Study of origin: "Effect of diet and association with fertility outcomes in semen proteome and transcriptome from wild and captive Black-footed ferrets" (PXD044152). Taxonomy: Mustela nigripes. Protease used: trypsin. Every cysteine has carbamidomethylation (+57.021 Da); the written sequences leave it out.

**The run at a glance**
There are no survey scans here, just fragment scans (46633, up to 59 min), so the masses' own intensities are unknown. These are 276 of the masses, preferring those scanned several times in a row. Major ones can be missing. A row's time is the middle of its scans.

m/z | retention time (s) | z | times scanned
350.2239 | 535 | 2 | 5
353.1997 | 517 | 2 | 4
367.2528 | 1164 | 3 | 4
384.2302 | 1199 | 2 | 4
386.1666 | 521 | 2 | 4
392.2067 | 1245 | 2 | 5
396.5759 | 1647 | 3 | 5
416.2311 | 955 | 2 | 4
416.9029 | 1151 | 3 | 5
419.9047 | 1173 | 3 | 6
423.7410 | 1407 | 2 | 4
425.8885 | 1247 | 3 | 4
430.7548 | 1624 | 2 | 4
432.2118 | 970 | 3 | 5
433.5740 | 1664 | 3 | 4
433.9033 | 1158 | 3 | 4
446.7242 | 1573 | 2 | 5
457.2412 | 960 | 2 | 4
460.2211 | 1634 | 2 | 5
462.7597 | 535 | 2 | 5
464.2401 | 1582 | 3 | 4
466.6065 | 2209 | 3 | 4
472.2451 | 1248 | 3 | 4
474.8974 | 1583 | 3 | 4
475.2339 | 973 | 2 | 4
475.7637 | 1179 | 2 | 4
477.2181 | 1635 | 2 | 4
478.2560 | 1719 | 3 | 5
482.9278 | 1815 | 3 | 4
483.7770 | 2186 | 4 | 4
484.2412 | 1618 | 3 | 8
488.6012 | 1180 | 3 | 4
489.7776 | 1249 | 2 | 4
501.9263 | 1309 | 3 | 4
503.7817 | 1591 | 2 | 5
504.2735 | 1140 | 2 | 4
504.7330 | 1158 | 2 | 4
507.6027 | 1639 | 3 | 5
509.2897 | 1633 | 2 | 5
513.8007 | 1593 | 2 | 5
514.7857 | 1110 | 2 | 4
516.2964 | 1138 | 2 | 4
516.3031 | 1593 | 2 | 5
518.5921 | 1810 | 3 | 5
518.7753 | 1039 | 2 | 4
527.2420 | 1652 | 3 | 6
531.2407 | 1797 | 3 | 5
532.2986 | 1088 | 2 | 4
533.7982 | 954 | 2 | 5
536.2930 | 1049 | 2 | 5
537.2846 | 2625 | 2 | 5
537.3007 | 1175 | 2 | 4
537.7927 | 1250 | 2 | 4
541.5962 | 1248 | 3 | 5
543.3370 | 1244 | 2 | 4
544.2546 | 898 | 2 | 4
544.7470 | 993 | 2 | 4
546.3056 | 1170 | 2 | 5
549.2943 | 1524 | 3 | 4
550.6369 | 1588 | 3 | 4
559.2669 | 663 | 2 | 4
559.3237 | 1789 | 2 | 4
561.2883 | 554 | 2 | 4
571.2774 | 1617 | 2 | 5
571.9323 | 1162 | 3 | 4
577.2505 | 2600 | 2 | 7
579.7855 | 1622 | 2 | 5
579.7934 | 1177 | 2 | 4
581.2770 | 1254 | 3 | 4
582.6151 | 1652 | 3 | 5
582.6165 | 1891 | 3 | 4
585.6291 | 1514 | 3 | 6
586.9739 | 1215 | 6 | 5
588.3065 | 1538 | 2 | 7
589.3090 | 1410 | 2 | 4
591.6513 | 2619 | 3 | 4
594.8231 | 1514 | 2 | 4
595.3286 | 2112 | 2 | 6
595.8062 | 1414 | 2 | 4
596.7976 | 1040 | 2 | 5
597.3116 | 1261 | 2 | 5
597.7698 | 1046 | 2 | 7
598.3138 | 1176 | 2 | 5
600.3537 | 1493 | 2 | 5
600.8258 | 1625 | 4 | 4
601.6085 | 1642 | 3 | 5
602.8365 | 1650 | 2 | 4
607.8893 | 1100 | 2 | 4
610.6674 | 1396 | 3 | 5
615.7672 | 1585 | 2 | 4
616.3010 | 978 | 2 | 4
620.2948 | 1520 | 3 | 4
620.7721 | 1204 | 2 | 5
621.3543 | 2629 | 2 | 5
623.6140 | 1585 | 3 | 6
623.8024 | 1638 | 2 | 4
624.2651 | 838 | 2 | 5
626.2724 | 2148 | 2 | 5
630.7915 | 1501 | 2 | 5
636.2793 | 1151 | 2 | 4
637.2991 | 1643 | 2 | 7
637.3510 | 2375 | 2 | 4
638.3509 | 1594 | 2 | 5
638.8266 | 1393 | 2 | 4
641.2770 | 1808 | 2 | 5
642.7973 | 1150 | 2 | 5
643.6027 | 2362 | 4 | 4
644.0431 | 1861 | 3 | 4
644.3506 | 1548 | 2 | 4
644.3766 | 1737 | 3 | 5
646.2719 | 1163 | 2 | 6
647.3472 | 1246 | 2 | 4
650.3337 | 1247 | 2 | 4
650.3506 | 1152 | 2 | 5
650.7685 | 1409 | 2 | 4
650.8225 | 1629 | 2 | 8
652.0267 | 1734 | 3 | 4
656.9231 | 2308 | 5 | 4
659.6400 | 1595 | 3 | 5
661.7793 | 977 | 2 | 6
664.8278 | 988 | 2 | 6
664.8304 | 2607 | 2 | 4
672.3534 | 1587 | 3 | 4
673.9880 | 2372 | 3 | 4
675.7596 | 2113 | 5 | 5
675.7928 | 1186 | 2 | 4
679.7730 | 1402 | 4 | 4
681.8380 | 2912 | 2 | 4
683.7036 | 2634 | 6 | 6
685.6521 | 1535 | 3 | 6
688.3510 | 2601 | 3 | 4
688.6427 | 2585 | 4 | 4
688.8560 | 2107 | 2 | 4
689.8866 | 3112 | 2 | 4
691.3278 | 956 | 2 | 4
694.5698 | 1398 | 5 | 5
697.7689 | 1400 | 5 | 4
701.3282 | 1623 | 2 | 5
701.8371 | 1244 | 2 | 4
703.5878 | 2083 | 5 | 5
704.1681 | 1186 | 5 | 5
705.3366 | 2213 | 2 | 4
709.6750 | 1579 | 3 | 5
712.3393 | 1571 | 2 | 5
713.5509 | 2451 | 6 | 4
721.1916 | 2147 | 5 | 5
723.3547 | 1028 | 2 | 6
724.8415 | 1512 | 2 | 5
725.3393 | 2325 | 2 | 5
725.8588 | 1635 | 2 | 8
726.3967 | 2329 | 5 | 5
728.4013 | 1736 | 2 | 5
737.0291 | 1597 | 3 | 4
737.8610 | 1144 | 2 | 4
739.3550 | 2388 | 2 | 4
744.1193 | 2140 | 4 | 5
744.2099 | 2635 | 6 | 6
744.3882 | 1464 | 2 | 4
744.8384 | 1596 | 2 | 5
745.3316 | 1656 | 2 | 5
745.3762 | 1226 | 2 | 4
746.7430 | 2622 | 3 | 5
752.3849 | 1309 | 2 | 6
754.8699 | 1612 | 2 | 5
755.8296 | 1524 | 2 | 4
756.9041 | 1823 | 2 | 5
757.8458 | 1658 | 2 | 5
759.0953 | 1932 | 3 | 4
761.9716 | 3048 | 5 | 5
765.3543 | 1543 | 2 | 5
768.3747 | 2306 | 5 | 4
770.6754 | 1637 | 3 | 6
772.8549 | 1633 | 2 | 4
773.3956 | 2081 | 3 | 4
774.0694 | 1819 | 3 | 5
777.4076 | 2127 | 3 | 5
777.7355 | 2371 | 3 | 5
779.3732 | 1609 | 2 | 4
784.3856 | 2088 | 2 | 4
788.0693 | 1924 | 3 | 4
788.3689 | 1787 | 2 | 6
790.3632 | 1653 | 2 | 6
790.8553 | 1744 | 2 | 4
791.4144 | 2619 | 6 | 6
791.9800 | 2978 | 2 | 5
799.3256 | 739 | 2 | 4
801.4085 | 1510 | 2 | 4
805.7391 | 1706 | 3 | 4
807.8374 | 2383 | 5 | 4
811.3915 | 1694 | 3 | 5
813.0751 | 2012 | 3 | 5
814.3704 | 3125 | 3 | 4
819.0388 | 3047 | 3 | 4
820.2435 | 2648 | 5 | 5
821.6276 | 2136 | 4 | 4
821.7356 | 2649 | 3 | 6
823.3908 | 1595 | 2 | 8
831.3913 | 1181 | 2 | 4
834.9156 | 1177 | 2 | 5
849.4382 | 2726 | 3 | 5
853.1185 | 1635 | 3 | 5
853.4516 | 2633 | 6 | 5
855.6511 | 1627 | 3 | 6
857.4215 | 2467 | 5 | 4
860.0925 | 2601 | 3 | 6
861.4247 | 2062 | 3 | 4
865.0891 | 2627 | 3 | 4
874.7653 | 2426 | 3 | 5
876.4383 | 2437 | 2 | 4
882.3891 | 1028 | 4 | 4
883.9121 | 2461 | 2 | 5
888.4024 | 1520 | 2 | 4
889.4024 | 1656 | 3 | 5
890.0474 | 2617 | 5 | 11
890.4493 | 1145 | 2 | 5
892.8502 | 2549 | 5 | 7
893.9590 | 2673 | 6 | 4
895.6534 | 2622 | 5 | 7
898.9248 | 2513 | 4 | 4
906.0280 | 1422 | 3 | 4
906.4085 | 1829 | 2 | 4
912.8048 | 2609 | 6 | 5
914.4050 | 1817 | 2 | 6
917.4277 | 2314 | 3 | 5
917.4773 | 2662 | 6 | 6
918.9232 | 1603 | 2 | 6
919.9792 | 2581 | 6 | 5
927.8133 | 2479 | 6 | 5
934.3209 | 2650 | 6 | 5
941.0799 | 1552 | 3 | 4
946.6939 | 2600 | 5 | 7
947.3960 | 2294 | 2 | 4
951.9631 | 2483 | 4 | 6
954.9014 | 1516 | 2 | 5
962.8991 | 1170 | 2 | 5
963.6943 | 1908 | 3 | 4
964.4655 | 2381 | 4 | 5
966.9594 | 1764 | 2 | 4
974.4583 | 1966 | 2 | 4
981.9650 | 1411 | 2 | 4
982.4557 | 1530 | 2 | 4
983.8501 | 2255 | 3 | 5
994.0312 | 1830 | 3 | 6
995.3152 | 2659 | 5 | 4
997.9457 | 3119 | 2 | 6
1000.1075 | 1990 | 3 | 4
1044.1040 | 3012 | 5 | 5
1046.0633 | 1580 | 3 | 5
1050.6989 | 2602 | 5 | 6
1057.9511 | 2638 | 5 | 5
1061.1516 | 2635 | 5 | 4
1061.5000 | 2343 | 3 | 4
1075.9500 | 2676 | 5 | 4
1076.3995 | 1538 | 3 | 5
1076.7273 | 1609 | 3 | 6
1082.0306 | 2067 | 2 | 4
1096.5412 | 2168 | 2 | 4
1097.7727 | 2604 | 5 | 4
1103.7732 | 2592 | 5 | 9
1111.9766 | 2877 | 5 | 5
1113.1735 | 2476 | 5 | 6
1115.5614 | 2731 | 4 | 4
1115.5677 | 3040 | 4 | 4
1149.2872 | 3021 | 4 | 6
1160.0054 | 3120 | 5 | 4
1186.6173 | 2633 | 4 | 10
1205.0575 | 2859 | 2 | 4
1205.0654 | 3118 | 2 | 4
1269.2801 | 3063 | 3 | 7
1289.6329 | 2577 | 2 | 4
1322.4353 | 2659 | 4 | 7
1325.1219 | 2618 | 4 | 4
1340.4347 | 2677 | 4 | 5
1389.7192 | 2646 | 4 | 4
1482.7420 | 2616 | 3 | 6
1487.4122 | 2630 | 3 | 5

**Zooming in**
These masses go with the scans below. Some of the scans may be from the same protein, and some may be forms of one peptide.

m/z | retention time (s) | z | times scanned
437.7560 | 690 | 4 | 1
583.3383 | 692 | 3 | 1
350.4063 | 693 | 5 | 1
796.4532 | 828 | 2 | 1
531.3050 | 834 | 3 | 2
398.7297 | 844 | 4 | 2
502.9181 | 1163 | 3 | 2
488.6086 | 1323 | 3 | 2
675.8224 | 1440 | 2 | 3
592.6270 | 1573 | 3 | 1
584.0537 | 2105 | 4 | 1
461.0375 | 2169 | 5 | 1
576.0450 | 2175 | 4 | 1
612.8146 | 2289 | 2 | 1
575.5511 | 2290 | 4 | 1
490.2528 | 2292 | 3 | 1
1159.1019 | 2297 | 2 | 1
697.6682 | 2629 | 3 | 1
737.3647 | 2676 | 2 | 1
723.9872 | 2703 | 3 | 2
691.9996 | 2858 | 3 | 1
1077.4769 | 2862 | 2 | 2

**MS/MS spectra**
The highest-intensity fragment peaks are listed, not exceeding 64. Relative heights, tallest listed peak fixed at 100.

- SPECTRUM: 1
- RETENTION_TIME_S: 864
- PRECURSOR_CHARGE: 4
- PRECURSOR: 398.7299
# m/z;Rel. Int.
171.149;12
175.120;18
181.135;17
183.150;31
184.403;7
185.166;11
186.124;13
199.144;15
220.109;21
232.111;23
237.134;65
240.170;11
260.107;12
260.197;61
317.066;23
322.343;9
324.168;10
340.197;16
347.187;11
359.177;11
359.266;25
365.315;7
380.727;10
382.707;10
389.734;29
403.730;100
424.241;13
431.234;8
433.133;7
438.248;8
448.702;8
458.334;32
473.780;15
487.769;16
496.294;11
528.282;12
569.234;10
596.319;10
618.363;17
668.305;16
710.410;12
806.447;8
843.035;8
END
Top candidate: VHSSGKPIPACVVLK, 0.99
Assigned peaks: 260.197 [y2], 359.266 [y3], 458.334 [y4], 618.363 [y5], 237.134 [b2], 324.168 [b3], 596.319 [b6], 347.187 [b7++], 806.447 [b8], 403.730 [b8++], 487.769 [b10++], 171.149 [int(VV-CO)], 186.124 [int(GK)], 199.144 [int(VV)], 232.111 [int(CV-CO)], 260.107 [int(CV)], 359.177 [int(CVV)]

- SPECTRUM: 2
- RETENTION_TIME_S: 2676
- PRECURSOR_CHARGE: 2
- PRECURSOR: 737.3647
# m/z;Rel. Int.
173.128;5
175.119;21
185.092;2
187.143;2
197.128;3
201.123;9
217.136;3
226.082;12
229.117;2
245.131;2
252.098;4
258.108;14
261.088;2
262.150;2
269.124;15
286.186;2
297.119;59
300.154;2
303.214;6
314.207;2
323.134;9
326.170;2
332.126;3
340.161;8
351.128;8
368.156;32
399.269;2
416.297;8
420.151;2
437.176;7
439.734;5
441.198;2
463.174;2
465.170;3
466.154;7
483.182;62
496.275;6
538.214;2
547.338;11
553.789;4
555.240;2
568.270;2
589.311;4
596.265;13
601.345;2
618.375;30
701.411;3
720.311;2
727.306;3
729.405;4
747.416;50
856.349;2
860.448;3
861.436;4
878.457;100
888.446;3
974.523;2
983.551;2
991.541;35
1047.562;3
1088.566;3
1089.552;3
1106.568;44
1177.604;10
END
Top candidate: [Gln->pyro-Glu]-QNAADIMEAMLKR, 0.99
Assigned peaks: 175.119 [y1], 303.214 [y2], 416.297 [y3], 547.338 [y4], 618.375 [y5], 747.416 [y6], 878.457 [y7], 439.734 [y7++], 991.541 [y8], 496.275 [y8++], 1106.568 [y9], 553.789 [y9++], 1177.604 [y10], 589.311 [y10++], 226.082 [b2], 297.119 [b3], 368.156 [b4], 483.182 [b5], 596.265 [b6], 727.306 [b7], 856.349 [b8], 286.186 [y2-NH3], 399.269 [y3-NH3], 601.345 [y5-NH3], 729.405 [y6-H2O], 860.448 [y7-H2O], 861.436 [y7-NH3], 974.523 [y8-NH3], 1088.566 [y9-H2O], 351.128 [b4-NH3], 465.170 [b5-H2O], 466.154 [b5-NH3], 269.124 [a3], 340.161 [a4], 568.270 [a6], 201.123 [int(DI-CO)], 217.136 [int(IM-CO)], 229.117 [int(DI)], 245.131 [int(IM)], 258.108 [int(AAD)], 261.088 [int(ME)], 300.154 [int(ADI)], 332.126 [int(MEA)]

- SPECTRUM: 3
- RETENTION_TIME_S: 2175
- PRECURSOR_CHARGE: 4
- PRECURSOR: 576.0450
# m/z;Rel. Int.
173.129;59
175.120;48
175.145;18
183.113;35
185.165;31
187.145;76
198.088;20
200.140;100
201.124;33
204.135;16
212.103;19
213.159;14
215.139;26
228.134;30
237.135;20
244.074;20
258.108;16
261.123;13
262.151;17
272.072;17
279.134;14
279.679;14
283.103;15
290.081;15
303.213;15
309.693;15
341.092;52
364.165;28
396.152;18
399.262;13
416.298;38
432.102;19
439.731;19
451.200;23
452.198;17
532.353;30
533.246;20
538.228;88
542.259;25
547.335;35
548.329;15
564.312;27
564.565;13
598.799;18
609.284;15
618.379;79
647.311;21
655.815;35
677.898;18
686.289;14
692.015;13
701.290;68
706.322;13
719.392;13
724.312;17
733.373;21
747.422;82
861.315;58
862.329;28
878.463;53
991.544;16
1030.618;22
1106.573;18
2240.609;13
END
Relative to scan 2, this peptide measures about 827.44 Da heavier. Recurring here: scan 2's y3, y4, y5, y6, y7, y7++, y8 and y9.
Top candidate: NLFNHGKQNAADIMEAMLKR, 0.99
Assigned peaks: 175.120 [y1], 303.213 [y2], 416.298 [y3], 547.335 [y4], 618.379 [y5], 309.693 [y5++], 747.422 [y6], 878.463 [y7], 439.731 [y7++], 991.544 [y8], 1106.573 [y9], 692.015 [y18+++], 228.134 [b2], 655.815 [b12++], 609.284 [b5-NH3], 647.311 [b12-NH3++], 200.140 [a2], 258.108 [int(AAD)]

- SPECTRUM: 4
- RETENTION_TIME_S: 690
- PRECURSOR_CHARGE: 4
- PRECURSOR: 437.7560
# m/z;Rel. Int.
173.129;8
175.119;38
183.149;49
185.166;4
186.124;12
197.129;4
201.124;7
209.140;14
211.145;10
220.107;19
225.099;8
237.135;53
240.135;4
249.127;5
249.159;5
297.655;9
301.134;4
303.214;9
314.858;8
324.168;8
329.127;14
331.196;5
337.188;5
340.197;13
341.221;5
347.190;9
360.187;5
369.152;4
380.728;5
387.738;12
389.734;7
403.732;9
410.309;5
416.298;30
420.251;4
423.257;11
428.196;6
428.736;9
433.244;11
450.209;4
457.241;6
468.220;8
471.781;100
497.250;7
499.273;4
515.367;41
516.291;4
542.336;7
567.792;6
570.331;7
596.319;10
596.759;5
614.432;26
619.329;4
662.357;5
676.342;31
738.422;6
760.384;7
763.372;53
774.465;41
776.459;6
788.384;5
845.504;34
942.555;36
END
Against scan 1, this peptide measures about 156.10 Da heavier. Shared peaks include that scan's b2, b3, b6, b7++ and b8++. Moved by the same mass: that scan's y2 to 416.298 (y3 here), y3 to 515.367 (y4 here), y4 to 614.432 (y5 here), y5 to 774.465 (y6 here).
Top candidate: VHSSGKPIPACVVLKR, 0.99
Assigned peaks: 175.119 [y1], 303.214 [y2], 416.298 [y3], 515.367 [y4], 614.432 [y5], 774.465 [y6], 387.738 [y6++], 845.504 [y7], 423.257 [y7++], 942.555 [y8], 471.781 [y8++], 314.858 [y8+++], 237.135 [b2], 324.168 [b3], 468.220 [b5], 596.319 [b6], 347.190 [b7++], 403.732 [b8++], 567.792 [b11++], 450.209 [b5-H2O], 676.342 [b7-NH3], 209.140 [a2], 183.149 [int(PI-CO)], 186.124 [int(GK)], 211.145 [int(PI)], 225.099 [int(HS)], 329.127 [int(PAC)], 360.187 [int(SSGK)], 369.152 [int(HSSG)], 428.196 [int(PACV)]

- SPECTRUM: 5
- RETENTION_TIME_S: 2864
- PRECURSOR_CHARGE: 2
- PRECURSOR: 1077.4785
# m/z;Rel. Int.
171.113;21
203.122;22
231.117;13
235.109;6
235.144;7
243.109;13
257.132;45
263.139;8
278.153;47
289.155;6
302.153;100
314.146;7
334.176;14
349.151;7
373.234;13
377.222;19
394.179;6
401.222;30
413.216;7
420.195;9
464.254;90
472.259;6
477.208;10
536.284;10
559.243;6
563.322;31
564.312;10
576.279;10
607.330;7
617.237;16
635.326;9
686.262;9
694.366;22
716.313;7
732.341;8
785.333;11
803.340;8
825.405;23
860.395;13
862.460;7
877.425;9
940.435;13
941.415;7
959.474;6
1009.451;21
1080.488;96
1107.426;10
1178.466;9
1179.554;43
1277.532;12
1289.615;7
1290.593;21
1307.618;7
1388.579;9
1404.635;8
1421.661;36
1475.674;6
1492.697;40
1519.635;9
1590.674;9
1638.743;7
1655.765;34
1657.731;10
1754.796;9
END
Top candidate: GLMVYANQVAS[Phospho]DMMVSVMK, 0.99
Assigned peaks: 278.153 [y2], 377.222 [y3], 464.254 [y4], 563.322 [y5], 694.366 [y6], 825.405 [y7], 940.435 [y8], 1107.426 [y9], 1178.466 [y10], 1277.532 [y11], 1519.635 [y13], 1590.674 [y14], 171.113 [b2], 302.153 [b3], 401.222 [b4], 635.326 [b6], 877.425 [b8], 1009.451 [y9-H3PO4], 1080.488 [y10-H3PO4], 1179.554 [y11-H3PO4], 1307.618 [y12-H3PO4], 1421.661 [y13-H3PO4], 1492.697 [y14-H3PO4], 1655.765 [y15-H3PO4], 732.341 [b7-NH3], 860.395 [b8-NH3], 959.474 [b9-NH3], 607.330 [a6], 203.122 [int(MV-CO)], 231.117 [int(MV)], 235.109 [int(YA)], 235.144 [int(VY-CO)], 243.109 [int(NQ)], 263.139 [int(VY)], 314.146 [int(ANQ)], 334.176 [int(VYA)], 349.151 [int(YAN)], 394.179 [int(MVY)], 413.216 [int(ANQV)], 477.208 [int(YANQ)]

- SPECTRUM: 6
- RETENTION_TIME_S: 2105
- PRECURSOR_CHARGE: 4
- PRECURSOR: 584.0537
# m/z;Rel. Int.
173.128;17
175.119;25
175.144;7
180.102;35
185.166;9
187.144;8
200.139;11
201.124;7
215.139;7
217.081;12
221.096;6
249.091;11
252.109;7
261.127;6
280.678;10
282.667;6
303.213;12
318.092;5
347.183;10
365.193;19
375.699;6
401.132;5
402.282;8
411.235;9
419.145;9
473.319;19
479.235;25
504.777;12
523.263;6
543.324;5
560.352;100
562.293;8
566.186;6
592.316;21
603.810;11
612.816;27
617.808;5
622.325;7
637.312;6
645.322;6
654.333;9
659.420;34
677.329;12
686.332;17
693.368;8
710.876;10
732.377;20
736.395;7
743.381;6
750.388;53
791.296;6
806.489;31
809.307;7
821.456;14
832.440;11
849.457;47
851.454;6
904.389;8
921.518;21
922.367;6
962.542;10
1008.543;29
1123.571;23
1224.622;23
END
Top candidate: NLHNITGVLM[Oxidation]TDSDFVSAVKR, 0.99
Assigned peaks: 175.119 [y1], 303.213 [y2], 402.282 [y3], 473.319 [y4], 560.352 [y5], 280.678 [y5++], 659.420 [y6], 806.489 [y7], 921.518 [y8], 1008.543 [y9], 504.777 [y9++], 1123.571 [y10], 562.293 [y10++], 1224.622 [y11], 612.816 [y11++], 686.332 [y12++], 365.193 [b3], 479.235 [b4], 592.316 [b5], 693.368 [b6], 347.183 [b6++], 750.388 [b7], 375.699 [b7++], 849.457 [b8], 962.542 [b9], 543.324 [y5-NH3], 603.810 [y11-H2O++], 654.333 [y12-CH4SO++], 677.329 [y12-H2O++], 732.377 [b7-H2O], 200.139 [a2], 187.144 [int(IT-CO)], 215.139 [int(IT)], 217.081 [int(TD)], 221.096 [int(M[Oxidation]T-CO)], 249.091 [int(M[Oxidation]T)], 252.109 [int(HN)], 261.127 [int(LM[Oxidation])], 318.092 [int(DSD)]

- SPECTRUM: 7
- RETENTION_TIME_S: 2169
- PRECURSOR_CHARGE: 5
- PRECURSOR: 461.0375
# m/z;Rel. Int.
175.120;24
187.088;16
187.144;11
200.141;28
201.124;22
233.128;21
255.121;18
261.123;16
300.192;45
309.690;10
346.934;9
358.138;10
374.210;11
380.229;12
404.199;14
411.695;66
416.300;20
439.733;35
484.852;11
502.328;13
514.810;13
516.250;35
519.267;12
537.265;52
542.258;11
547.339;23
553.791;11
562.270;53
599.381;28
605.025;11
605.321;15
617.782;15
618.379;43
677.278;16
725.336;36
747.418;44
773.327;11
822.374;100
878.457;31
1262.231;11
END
The same neutral mass as scan 3, at another charge and at about the same time. Recurring here: scan 3's y1, y3, y4, y5, y5++, y6, y7 and y7++.
Top candidate: NLFNHGKQNAADIMEAMLKR, 0.90
Assigned peaks: 175.120 [y1], 416.300 [y3], 547.339 [y4], 618.379 [y5], 309.690 [y5++], 747.418 [y6], 374.210 [y6++], 878.457 [y7], 439.733 [y7++], 553.791 [y9++], 200.141 [a2]

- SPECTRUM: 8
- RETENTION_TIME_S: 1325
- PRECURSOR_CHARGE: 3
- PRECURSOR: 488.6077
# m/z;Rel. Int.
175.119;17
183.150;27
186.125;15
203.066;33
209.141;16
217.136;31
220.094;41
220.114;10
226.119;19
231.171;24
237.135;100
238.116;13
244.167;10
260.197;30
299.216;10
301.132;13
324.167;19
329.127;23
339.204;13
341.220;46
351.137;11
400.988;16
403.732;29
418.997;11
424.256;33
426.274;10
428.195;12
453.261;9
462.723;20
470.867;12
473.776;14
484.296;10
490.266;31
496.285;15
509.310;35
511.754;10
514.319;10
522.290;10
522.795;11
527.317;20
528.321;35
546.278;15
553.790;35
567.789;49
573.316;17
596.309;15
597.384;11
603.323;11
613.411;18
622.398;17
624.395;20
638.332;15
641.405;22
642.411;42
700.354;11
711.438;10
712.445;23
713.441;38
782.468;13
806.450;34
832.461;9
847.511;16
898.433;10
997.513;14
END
Compared with scan 1, this peptide measures about 128.09 Da lighter. The peaks in common include scan 1's b2, b3, b6, b8 and b8++. Shifted by that mass: scan 1's y3 to 231.171 (y2 here), y5 to 490.266 (y4 here).
Top candidate: VHSSGKPIPACVVL, 0.99
Assigned peaks: 231.171 [y2], 490.266 [y4], 527.317 [y10++], 237.135 [b2], 324.167 [b3], 596.309 [b6], 806.450 [b8], 403.732 [b8++], 567.789 [b11++], 209.141 [a2], 329.127 [int(PAC)], 428.195 [int(PACV)], 638.332 [int(PIPACV)]

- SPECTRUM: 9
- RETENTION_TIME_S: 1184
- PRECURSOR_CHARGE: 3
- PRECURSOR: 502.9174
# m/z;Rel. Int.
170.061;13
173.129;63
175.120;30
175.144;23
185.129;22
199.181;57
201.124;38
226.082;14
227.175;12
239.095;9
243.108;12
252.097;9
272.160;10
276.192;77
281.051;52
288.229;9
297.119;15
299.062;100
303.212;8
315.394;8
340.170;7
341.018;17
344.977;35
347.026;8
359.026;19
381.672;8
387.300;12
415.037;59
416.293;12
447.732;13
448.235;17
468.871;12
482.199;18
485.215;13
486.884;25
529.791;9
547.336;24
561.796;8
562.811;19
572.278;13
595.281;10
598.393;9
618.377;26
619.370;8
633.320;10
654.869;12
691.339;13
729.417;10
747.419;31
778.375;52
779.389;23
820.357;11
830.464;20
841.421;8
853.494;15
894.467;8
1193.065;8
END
Compared with scan 2, this peptide measures about 33.02 Da heavier. Shared peaks include scan 2's y1, y2, y3, y4, y5 and y6.
Top candidate: QNAADIM[Oxidation]EAMLKR, 0.99
Assigned peaks: 175.120 [y1], 303.212 [y2], 416.293 [y3], 547.336 [y4], 618.377 [y5], 747.419 [y6], 894.467 [y7], 447.732 [y7++], 561.796 [y9++], 243.108 [b2], 729.417 [y6-H2O], 529.791 [y9-CH4SO++], 226.082 [b2-NH3], 297.119 [b3-NH3], 482.199 [b5-H2O], 595.281 [b6-H2O]

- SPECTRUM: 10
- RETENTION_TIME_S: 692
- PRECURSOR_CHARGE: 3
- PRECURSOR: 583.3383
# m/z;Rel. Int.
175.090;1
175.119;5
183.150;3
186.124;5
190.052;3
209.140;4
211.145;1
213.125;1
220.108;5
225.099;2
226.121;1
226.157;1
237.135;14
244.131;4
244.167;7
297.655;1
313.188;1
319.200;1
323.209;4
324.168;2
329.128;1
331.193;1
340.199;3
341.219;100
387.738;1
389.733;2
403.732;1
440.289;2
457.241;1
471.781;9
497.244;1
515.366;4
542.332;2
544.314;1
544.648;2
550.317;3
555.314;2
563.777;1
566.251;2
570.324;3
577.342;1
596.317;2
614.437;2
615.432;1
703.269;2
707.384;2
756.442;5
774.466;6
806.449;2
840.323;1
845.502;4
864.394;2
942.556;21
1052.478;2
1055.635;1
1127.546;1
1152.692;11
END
Same neutral mass as scan 4, at another charge and at about the same time. Recurring here: scan 4's y1, y4, y5, y6, y6++, y7, y8 and y8++.
Top candidate: VHSSGKPIPACVVLKR, 0.99
Assigned peaks: 175.119 [y1], 515.366 [y4], 614.437 [y5], 774.466 [y6], 387.738 [y6++], 845.502 [y7], 942.556 [y8], 471.781 [y8++], 1055.635 [y9], 1152.692 [y10], 756.442 [y14++], 550.317 [y15+++], 237.135 [b2], 324.168 [b3], 596.317 [b6], 806.449 [b8], 403.732 [b8++], 209.140 [a2], 577.342 [prec-H2O+++], 329.128 [int(PAC)]

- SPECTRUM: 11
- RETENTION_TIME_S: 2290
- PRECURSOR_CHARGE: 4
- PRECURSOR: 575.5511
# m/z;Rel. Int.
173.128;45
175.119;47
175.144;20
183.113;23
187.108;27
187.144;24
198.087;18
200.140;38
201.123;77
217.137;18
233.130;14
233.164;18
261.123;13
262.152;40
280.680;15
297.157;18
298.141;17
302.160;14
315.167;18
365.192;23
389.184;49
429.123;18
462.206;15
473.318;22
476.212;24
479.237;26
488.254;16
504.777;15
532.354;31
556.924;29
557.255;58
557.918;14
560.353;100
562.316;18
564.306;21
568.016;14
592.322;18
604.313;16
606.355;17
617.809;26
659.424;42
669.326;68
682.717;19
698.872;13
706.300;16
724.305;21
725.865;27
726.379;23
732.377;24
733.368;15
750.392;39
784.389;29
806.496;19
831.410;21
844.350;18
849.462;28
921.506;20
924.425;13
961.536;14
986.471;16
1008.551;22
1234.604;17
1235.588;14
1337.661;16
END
Top candidate: NLHNITGVLMTD[Dehydrated]SDFVSAVKR, 0.45; NLHNITGVLMT[Dehydrated]DSDFVSAVKR, 0.40
The peaks do not settle the modification site.
Assigned peaks for the first candidate: 175.119 [y1], 473.318 [y4], 560.353 [y5], 280.680 [y5++], 659.424 [y6], 806.496 [y7], 921.506 [y8], 1008.551 [y9], 504.777 [y9++], 1337.661 [y12], 669.326 [y12++], 725.865 [y13++], 365.192 [b3], 479.237 [b4], 592.322 [b5], 750.392 [b7], 849.462 [b8], 462.206 [b4-NH3], 732.377 [b7-H2O], 733.368 [b7-NH3], 200.140 [a2]

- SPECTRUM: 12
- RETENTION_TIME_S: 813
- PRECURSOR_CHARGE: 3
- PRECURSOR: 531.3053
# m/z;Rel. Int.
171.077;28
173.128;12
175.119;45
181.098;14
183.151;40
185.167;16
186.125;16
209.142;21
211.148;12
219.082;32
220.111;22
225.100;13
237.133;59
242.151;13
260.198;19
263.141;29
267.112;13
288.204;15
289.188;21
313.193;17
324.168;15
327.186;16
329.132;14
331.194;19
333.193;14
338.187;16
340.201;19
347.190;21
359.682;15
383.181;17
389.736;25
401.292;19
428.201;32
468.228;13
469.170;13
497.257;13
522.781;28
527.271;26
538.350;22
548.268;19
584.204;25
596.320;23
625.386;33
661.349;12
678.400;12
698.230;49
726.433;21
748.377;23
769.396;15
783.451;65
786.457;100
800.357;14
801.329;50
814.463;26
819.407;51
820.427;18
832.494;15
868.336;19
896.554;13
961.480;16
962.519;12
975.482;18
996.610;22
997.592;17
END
The same neutral mass as scan 1, at another charge. Shared peaks include that scan's b2, b3, b6, b7++ and y2.
Top candidate: VHSSGKPIPACVVLK, 0.99
Assigned peaks: 260.198 [y2], 786.457 [y7], 996.610 [y9], 678.400 [y13++], 237.133 [b2], 324.168 [b3], 468.228 [b5], 596.320 [b6], 347.190 [b7++], 338.187 [b7-H2O++], 209.142 [a2], 329.132 [int(PAC)], 428.201 [int(PACV)], 527.271 [int(PACVV)]

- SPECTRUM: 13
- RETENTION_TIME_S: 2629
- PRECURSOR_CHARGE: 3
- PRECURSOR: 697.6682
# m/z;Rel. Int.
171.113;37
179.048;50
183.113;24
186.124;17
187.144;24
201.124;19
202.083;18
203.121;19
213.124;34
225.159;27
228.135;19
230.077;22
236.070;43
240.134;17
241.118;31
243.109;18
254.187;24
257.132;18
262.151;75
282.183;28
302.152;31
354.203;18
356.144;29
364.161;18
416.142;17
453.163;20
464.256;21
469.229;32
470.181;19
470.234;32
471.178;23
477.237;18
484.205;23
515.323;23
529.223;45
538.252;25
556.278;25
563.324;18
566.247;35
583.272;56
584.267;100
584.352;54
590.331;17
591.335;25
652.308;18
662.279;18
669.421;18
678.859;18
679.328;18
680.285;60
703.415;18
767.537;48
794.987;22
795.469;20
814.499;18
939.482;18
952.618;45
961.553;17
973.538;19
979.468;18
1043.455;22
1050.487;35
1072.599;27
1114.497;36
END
Top candidate: GLMVYANQVASDM[Oxidation]MVSVMK as its M+1 isotope, 0.35; GLMVYANQVASDMM[Oxidation]VSVMK as its M+1 isotope, 0.30; another sequence or form, 0.35
The peaks do not settle the modification site.
Assigned peaks for the first candidate: 464.256 [y4], 563.324 [y5], 1043.455 [y9], 1114.497 [y10], 171.113 [b2], 302.152 [b3]

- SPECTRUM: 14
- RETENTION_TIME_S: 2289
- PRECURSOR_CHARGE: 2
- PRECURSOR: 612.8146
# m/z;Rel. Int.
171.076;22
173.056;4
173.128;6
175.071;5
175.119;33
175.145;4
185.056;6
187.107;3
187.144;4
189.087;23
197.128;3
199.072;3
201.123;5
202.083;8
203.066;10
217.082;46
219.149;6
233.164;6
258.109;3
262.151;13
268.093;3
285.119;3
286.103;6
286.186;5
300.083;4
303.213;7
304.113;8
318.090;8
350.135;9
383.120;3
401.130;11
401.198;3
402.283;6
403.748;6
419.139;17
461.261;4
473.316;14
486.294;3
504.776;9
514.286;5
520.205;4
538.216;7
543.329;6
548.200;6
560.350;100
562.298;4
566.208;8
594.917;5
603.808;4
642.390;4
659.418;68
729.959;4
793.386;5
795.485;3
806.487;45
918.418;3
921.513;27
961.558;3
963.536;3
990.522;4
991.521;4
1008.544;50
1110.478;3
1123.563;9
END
Against scan 6, the neutral mass is about 1108.57 Da lighter. Recurring here: scan 6's y4, y5, y6, y7, y8, y9, y9++ and y10.
Top candidate: TDSDFVSAVKR, 0.99
Assigned peaks: 175.119 [y1], 303.213 [y2], 402.283 [y3], 473.316 [y4], 560.350 [y5], 659.418 [y6], 806.487 [y7], 403.748 [y7++], 921.513 [y8], 461.261 [y8++], 1008.544 [y9], 504.776 [y9++], 1123.563 [y10], 217.082 [b2], 304.113 [b3], 419.139 [b4], 566.208 [b5], 286.186 [y2-NH3], 543.329 [y5-NH3], 642.390 [y6-NH3], 991.521 [y9-NH3], 199.072 [b2-H2O], 286.103 [b3-H2O], 401.130 [b4-H2O], 548.200 [b5-H2O], 189.087 [a2], 538.216 [a5], 603.808 [prec-H2O++], 175.071 [int(DS-CO)], 185.056 [int(DS-H2O)], 187.107 [int(VS)], 203.066 [int(DS)], 300.083 [int(DSD-H2O)], 318.090 [int(DSD)], 350.135 [int(SDF)]

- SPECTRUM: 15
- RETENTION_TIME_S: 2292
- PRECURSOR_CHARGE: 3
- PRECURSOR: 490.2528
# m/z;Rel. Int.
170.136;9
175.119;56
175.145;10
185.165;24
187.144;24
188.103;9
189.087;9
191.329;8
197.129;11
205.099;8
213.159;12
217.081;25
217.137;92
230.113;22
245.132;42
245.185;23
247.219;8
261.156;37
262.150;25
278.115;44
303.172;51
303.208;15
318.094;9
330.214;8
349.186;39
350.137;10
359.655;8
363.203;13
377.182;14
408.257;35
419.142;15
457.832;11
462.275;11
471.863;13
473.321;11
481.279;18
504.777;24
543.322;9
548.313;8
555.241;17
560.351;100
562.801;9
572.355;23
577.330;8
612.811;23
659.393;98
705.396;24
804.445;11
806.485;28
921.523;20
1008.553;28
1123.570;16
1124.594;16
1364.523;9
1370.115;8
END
Compared with scan 14, the neutral mass is about 244.12 Da heavier. The peaks in common include that scan's y2, y4, y5, y7, y8, y9, y9++ and y10.
Top candidate: LMTDSDFVSAVKR, 0.99
Assigned peaks: 175.119 [y1], 303.208 [y2], 473.321 [y4], 560.351 [y5], 330.214 [y6++], 806.485 [y7], 921.523 [y8], 1008.553 [y9], 504.777 [y9++], 1123.570 [y10], 612.811 [y11++], 245.132 [b2], 543.322 [y5-NH3], 217.137 [a2], 318.094 [int(DSD)], 350.137 [int(SDF)], 419.142 [int(TDSD)]

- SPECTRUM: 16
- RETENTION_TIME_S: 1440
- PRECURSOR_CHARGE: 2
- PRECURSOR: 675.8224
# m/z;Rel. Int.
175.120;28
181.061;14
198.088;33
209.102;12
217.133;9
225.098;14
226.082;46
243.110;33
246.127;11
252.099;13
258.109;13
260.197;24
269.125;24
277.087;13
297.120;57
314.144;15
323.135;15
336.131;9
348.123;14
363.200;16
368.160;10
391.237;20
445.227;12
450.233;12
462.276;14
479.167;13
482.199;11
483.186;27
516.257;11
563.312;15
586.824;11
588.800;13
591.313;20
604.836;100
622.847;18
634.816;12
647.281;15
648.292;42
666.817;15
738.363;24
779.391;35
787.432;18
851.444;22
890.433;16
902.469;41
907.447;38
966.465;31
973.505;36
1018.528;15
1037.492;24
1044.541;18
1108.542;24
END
Relative to scan 9, this peptide measures about 156.10 Da lighter. Recurring here: scan 9's b2. Shifted by that mass: scan 9's y3 to 260.197 (y2 here), y4 to 391.237 (y3 here), y5 to 462.276 (y4 here), y6 to 591.313 (y5 here), y7 to 738.363 (y6 here).
Top candidate: QNAADIM[Oxidation]EAMLK, 0.99
Assigned peaks: 260.197 [y2], 391.237 [y3], 462.276 [y4], 591.313 [y5], 738.363 [y6], 851.444 [y7], 966.465 [y8], 1037.492 [y9], 1108.542 [y10], 243.110 [b2], 314.144 [b3], 902.469 [y8-CH4SO], 973.505 [y9-CH4SO], 1044.541 [y10-CH4SO], 225.098 [b2-H2O], 226.082 [b2-NH3], 297.120 [b3-NH3], 368.160 [b4-NH3], 482.199 [b5-H2O], 483.186 [b5-NH3], 666.817 [prec-H2O++], 258.109 [int(AAD)], 348.123 [int(M[Oxidation]EA)], 479.167 [int(M[Oxidation]EAM)]

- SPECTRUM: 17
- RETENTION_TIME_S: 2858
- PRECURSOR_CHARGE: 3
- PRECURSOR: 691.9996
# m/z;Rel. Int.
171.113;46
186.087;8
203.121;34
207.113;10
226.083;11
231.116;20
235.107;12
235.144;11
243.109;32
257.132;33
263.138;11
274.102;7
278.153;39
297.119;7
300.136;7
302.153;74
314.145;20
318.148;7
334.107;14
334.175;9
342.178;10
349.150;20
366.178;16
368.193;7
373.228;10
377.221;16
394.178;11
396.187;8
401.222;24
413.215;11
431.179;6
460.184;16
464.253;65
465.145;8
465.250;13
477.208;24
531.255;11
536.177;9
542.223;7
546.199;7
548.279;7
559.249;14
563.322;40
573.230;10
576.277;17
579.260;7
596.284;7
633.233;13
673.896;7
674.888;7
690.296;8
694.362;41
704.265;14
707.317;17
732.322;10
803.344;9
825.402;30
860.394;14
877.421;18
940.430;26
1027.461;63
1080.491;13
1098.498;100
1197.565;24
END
Relative to scan 5, the neutral mass is about 79.97 Da lighter. The peaks in common include scan 5's b8, y2, y3, y4, y5, y6, y7 and y8. Shifted by that mass: scan 5's y9 to 1027.461, y10 to 1098.498, y11 to 1197.565.
Top candidate: GLMVYANQVASDMMVSVMK, 0.99
Assigned peaks: 278.153 [y2], 377.221 [y3], 464.253 [y4], 563.322 [y5], 694.362 [y6], 825.402 [y7], 940.430 [y8], 1027.461 [y9], 1098.498 [y10], 1197.565 [y11], 171.113 [b2], 302.153 [b3], 401.222 [b4], 877.421 [b8], 1080.491 [y10-H2O], 860.394 [b8-NH3], 373.228 [a4], 186.087 [int(AN)], 203.121 [int(MV-CO)], 207.113 [int(YA-CO)], 231.116 [int(MV)], 235.107 [int(YA)], 235.144 [int(VY-CO)], 243.109 [int(NQ)], 263.138 [int(VY)], 274.102 [int(ASD)], 300.136 [int(MVS-H2O)], 314.145 [int(ANQ)], 318.148 [int(MVS)], 334.107 [int(SDM)], 334.175 [int(VYA)], 342.178 [int(NQV)], 349.150 [int(YAN)], 394.178 [int(MVY)], 413.215 [int(ANQV)], 465.145 [int(SDMM)], 477.208 [int(YANQ)]

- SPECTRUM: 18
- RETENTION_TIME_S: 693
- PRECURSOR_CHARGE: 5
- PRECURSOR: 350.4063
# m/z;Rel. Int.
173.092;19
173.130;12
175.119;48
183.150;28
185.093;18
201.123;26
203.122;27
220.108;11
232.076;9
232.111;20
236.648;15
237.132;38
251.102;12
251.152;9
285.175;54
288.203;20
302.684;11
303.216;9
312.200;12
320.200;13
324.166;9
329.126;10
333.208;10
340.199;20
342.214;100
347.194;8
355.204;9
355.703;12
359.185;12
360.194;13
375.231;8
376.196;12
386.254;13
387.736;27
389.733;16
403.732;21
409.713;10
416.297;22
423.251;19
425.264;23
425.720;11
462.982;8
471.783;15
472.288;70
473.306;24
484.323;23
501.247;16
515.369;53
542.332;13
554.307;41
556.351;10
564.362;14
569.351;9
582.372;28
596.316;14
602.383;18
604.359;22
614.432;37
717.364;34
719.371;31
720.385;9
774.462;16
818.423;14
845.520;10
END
Same neutral mass as scan 4, in a different charge state and at about the same time. Shared peaks include that scan's y2, y3, y4, y5, y6, y6++, y7++ and y8++.
Top candidate: VHSSGKPIPACVVLKR, 0.99
Assigned peaks: 175.119 [y1], 303.216 [y2], 416.297 [y3], 515.369 [y4], 614.432 [y5], 774.462 [y6], 387.736 [y6++], 423.251 [y7++], 471.783 [y8++], 237.132 [b2], 324.166 [b3], 596.316 [b6], 347.194 [b7++], 403.732 [b8++], 329.126 [int(PAC)]

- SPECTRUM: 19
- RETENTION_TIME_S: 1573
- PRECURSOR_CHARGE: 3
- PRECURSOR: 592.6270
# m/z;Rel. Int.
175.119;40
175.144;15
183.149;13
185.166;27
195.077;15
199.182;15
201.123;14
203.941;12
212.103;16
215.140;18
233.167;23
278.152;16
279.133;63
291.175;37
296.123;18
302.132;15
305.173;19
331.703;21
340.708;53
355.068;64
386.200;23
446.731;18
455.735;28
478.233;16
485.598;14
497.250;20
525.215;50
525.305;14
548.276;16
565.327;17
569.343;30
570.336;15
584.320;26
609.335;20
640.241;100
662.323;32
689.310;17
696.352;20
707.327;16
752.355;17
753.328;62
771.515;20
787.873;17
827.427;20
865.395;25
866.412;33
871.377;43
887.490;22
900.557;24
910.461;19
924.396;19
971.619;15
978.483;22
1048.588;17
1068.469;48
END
Top candidate: HTKEIVSDLIDSCMK, 0.99
Assigned peaks: 278.152 [y2], 525.215 [y4], 640.241 [y5], 753.328 [y6], 866.412 [y7], 1068.469 [y9], 609.335 [b5], 305.173 [b5++], 910.461 [b8], 455.735 [b8++], 446.731 [b8-H2O++], 302.132 [int(VSD)]

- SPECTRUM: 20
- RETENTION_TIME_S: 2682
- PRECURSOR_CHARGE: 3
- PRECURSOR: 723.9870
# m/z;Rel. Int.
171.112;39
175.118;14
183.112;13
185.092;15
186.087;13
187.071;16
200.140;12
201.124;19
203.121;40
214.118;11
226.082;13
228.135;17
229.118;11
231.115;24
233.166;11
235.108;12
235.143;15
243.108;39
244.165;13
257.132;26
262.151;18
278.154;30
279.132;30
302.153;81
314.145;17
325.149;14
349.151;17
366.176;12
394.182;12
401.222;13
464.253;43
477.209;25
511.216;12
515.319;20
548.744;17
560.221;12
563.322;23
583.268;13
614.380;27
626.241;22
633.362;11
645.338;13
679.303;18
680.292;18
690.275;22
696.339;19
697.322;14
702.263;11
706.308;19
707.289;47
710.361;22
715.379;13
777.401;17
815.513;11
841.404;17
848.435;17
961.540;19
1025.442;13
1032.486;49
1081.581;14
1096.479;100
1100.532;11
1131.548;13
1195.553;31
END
Relative to scan 5, the neutral mass is about 16.00 Da heavier. The peaks in common include that scan's b2, b3, b4, y2, y4 and y5. Shifted by that mass: scan 5's y6 to 710.361, y7 to 841.404.
Top candidate: GLMVYANQVAS[Phospho]DMM[Oxidation]VSVMK, 0.95
Assigned peaks: 278.154 [y2], 464.253 [y4], 563.322 [y5], 710.361 [y6], 841.404 [y7], 171.112 [b2], 302.153 [b3], 401.222 [b4], 777.401 [y7-CH4SO], 1025.442 [y9-H3PO4], 1096.479 [y10-H3PO4], 548.744 [y10-H3PO4++], 1195.553 [y11-H3PO4], 314.145 [int(ANQ)], 349.151 [int(YAN)], 394.182 [int(MVY)], 477.209 [int(YANQ)]

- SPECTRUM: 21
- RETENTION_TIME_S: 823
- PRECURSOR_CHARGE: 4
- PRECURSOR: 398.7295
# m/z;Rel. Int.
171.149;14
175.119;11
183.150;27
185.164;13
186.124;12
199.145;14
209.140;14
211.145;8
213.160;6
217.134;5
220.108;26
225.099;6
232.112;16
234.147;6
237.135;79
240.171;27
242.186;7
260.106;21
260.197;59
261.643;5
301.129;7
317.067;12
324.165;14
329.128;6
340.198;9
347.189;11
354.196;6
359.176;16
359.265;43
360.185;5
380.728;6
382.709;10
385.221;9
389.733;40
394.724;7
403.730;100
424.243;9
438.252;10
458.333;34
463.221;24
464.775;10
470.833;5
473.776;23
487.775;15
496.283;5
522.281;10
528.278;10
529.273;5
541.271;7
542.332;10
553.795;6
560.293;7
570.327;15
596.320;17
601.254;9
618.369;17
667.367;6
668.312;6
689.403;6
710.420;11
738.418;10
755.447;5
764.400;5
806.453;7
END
Same precursor as scan 1. The peaks in common include scan 1's b7++, b8, b8++, b10++, y2, y3, y4 and y5.
Top candidate: VHSSGKPIPACVVLK, 0.99
Assigned peaks: 260.197 [y2], 359.265 [y3], 458.333 [y4], 618.369 [y5], 689.403 [y6], 237.135 [b2], 324.165 [b3], 596.320 [b6], 347.189 [b7++], 806.453 [b8], 403.730 [b8++], 487.775 [b10++], 242.186 [y2-H2O], 385.221 [y7-NH3++], 394.724 [b8-H2O++], 209.140 [a2], 171.149 [int(VV-CO)], 183.150 [int(PI-CO)], 185.164 [int(VL-CO)], 186.124 [int(GK)], 199.145 [int(VV)], 211.145 [int(PI)], 213.160 [int(VL)], 225.099 [int(HS)], 232.112 [int(CV-CO)], 260.106 [int(CV)], 329.128 [int(PAC)], 359.176 [int(CVV)], 360.185 [int(SSGK)]

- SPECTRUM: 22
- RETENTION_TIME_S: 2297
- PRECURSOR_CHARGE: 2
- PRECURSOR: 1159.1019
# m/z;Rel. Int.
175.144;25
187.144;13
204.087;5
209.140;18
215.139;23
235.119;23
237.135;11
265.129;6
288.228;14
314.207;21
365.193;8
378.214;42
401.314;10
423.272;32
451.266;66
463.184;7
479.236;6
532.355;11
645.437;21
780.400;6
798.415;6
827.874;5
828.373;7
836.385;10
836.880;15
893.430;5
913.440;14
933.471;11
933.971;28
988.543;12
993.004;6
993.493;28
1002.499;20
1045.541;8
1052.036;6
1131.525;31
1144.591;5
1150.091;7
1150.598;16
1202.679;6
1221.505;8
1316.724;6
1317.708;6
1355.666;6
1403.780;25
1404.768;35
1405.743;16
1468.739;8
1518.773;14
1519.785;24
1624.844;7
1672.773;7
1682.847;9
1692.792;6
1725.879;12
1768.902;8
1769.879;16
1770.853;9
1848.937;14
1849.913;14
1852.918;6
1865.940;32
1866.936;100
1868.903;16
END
Top candidate: NLHNITGVLMTDSDFVSAVKR, 0.90
Assigned peaks: 1355.666 [y12], 1468.739 [y13], 1624.844 [y15], 1725.879 [y16], 1045.541 [y19++], 365.193 [b3], 479.236 [b4], 1150.091 [prec-H2O++], 1150.598 [prec-NH3++]

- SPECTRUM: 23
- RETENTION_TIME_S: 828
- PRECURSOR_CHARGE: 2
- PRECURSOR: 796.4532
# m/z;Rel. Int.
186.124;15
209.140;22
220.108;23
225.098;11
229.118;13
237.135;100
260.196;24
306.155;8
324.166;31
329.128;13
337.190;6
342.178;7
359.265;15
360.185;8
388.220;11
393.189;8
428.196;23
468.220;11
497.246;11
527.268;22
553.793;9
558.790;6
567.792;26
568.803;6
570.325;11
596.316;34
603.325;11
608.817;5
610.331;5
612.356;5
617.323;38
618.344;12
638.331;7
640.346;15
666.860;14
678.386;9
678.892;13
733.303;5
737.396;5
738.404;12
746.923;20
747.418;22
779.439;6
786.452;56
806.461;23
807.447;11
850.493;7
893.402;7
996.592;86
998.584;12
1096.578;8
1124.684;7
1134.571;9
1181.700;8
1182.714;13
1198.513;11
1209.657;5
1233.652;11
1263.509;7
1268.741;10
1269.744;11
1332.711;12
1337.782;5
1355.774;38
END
Same neutral mass as scan 1, in a different charge state. Recurring here: that scan's b2, b3, b6, b8, y2 and y3.
Top candidate: VHSSGKPIPACVVLK, 0.99
Assigned peaks: 260.196 [y2], 359.265 [y3], 786.452 [y7], 996.592 [y9], 1124.684 [y10], 1181.700 [y11], 1268.741 [y12], 1355.774 [y13], 678.386 [y13++], 746.923 [y14++], 237.135 [b2], 324.166 [b3], 468.220 [b5], 596.316 [b6], 806.461 [b8], 1134.571 [b11], 567.792 [b11++], 1233.652 [b12], 617.323 [b12++], 1332.711 [b13], 666.860 [b13++], 738.404 [y14-NH3++], 306.155 [b3-H2O], 393.189 [b4-H2O], 558.790 [b11-H2O++], 608.817 [b12-NH3++], 209.140 [a2], 186.124 [int(GK)], 225.098 [int(HS)], 329.128 [int(PAC)], 360.185 [int(SSGK)], 428.196 [int(PACV)], 527.268 [int(PACVV)], 638.331 [int(PIPACV)], 640.346 [int(PACVVL)], 678.892 [y13++ isotope], 747.418 [y14++ isotope], 1269.744 [y12 isotope]

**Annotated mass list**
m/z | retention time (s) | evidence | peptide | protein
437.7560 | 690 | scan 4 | VHSSGKPIPACVVLKR | AKAP4
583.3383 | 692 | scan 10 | VHSSGKPIPACVVLKR | AKAP4
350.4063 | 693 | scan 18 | VHSSGKPIPACVVLKR | AKAP4
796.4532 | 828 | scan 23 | VHSSGKPIPACVVLK | AKAP4
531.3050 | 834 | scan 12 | VHSSGKPIPACVVLK | AKAP4
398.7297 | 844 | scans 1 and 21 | VHSSGKPIPACVVLK | AKAP4
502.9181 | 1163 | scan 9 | QNAADIM[Oxidation]EAMLKR | AKAP4
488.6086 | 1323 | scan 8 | VHSSGKPIPACVVL | AKAP4
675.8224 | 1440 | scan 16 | QNAADIM[Oxidation]EAMLK | AKAP4
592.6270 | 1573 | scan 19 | HTKEIVSDLIDSCMK | AKAP4
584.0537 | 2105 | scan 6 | NLHNITGVLM[Oxidation]TDSDFVSAVKR | AKAP4
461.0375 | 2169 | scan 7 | NLFNHGKQNAADIMEAMLKR | AKAP4
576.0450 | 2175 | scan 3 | NLFNHGKQNAADIMEAMLKR | AKAP4
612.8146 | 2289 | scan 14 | TDSDFVSAVKR | AKAP4
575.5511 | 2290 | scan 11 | NLHNITGVLMTD[Dehydrated]SDFVSAVKR (site uncertain) | AKAP4
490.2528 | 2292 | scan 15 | LMTDSDFVSAVKR | AKAP4
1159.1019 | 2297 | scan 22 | NLHNITGVLMTDSDFVSAVKR | AKAP4
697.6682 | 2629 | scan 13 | GLMVYANQVASDM[Oxidation]MVSVMK as its M+1 isotope (only a guess) | AKAP4, if the peptide is right
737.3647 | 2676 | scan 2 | [Gln->pyro-Glu]-QNAADIMEAMLKR | AKAP4
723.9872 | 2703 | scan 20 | GLMVYANQVAS[Phospho]DMM[Oxidation]VSVMK | AKAP4
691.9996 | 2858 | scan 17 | GLMVYANQVASDMMVSVMK | AKAP4
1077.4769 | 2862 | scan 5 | GLMVYANQVAS[Phospho]DMMVSVMK | AKAP4

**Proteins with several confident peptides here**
- Scans 1, 2, 3, 4, 5, 6, 7, 8, 9, 10, 11, 12, 14, 15, 16, 17, 18, 19, 20, 21, 22 and 23: 11 peptides of A-kinase anchor protein 4 (AKAP4, A0A8U0MUB6, Mustela putorius). These scans cover residues 323-341, 345-360 and 365-420 of its 847 residues. Scan 13 may belong here too.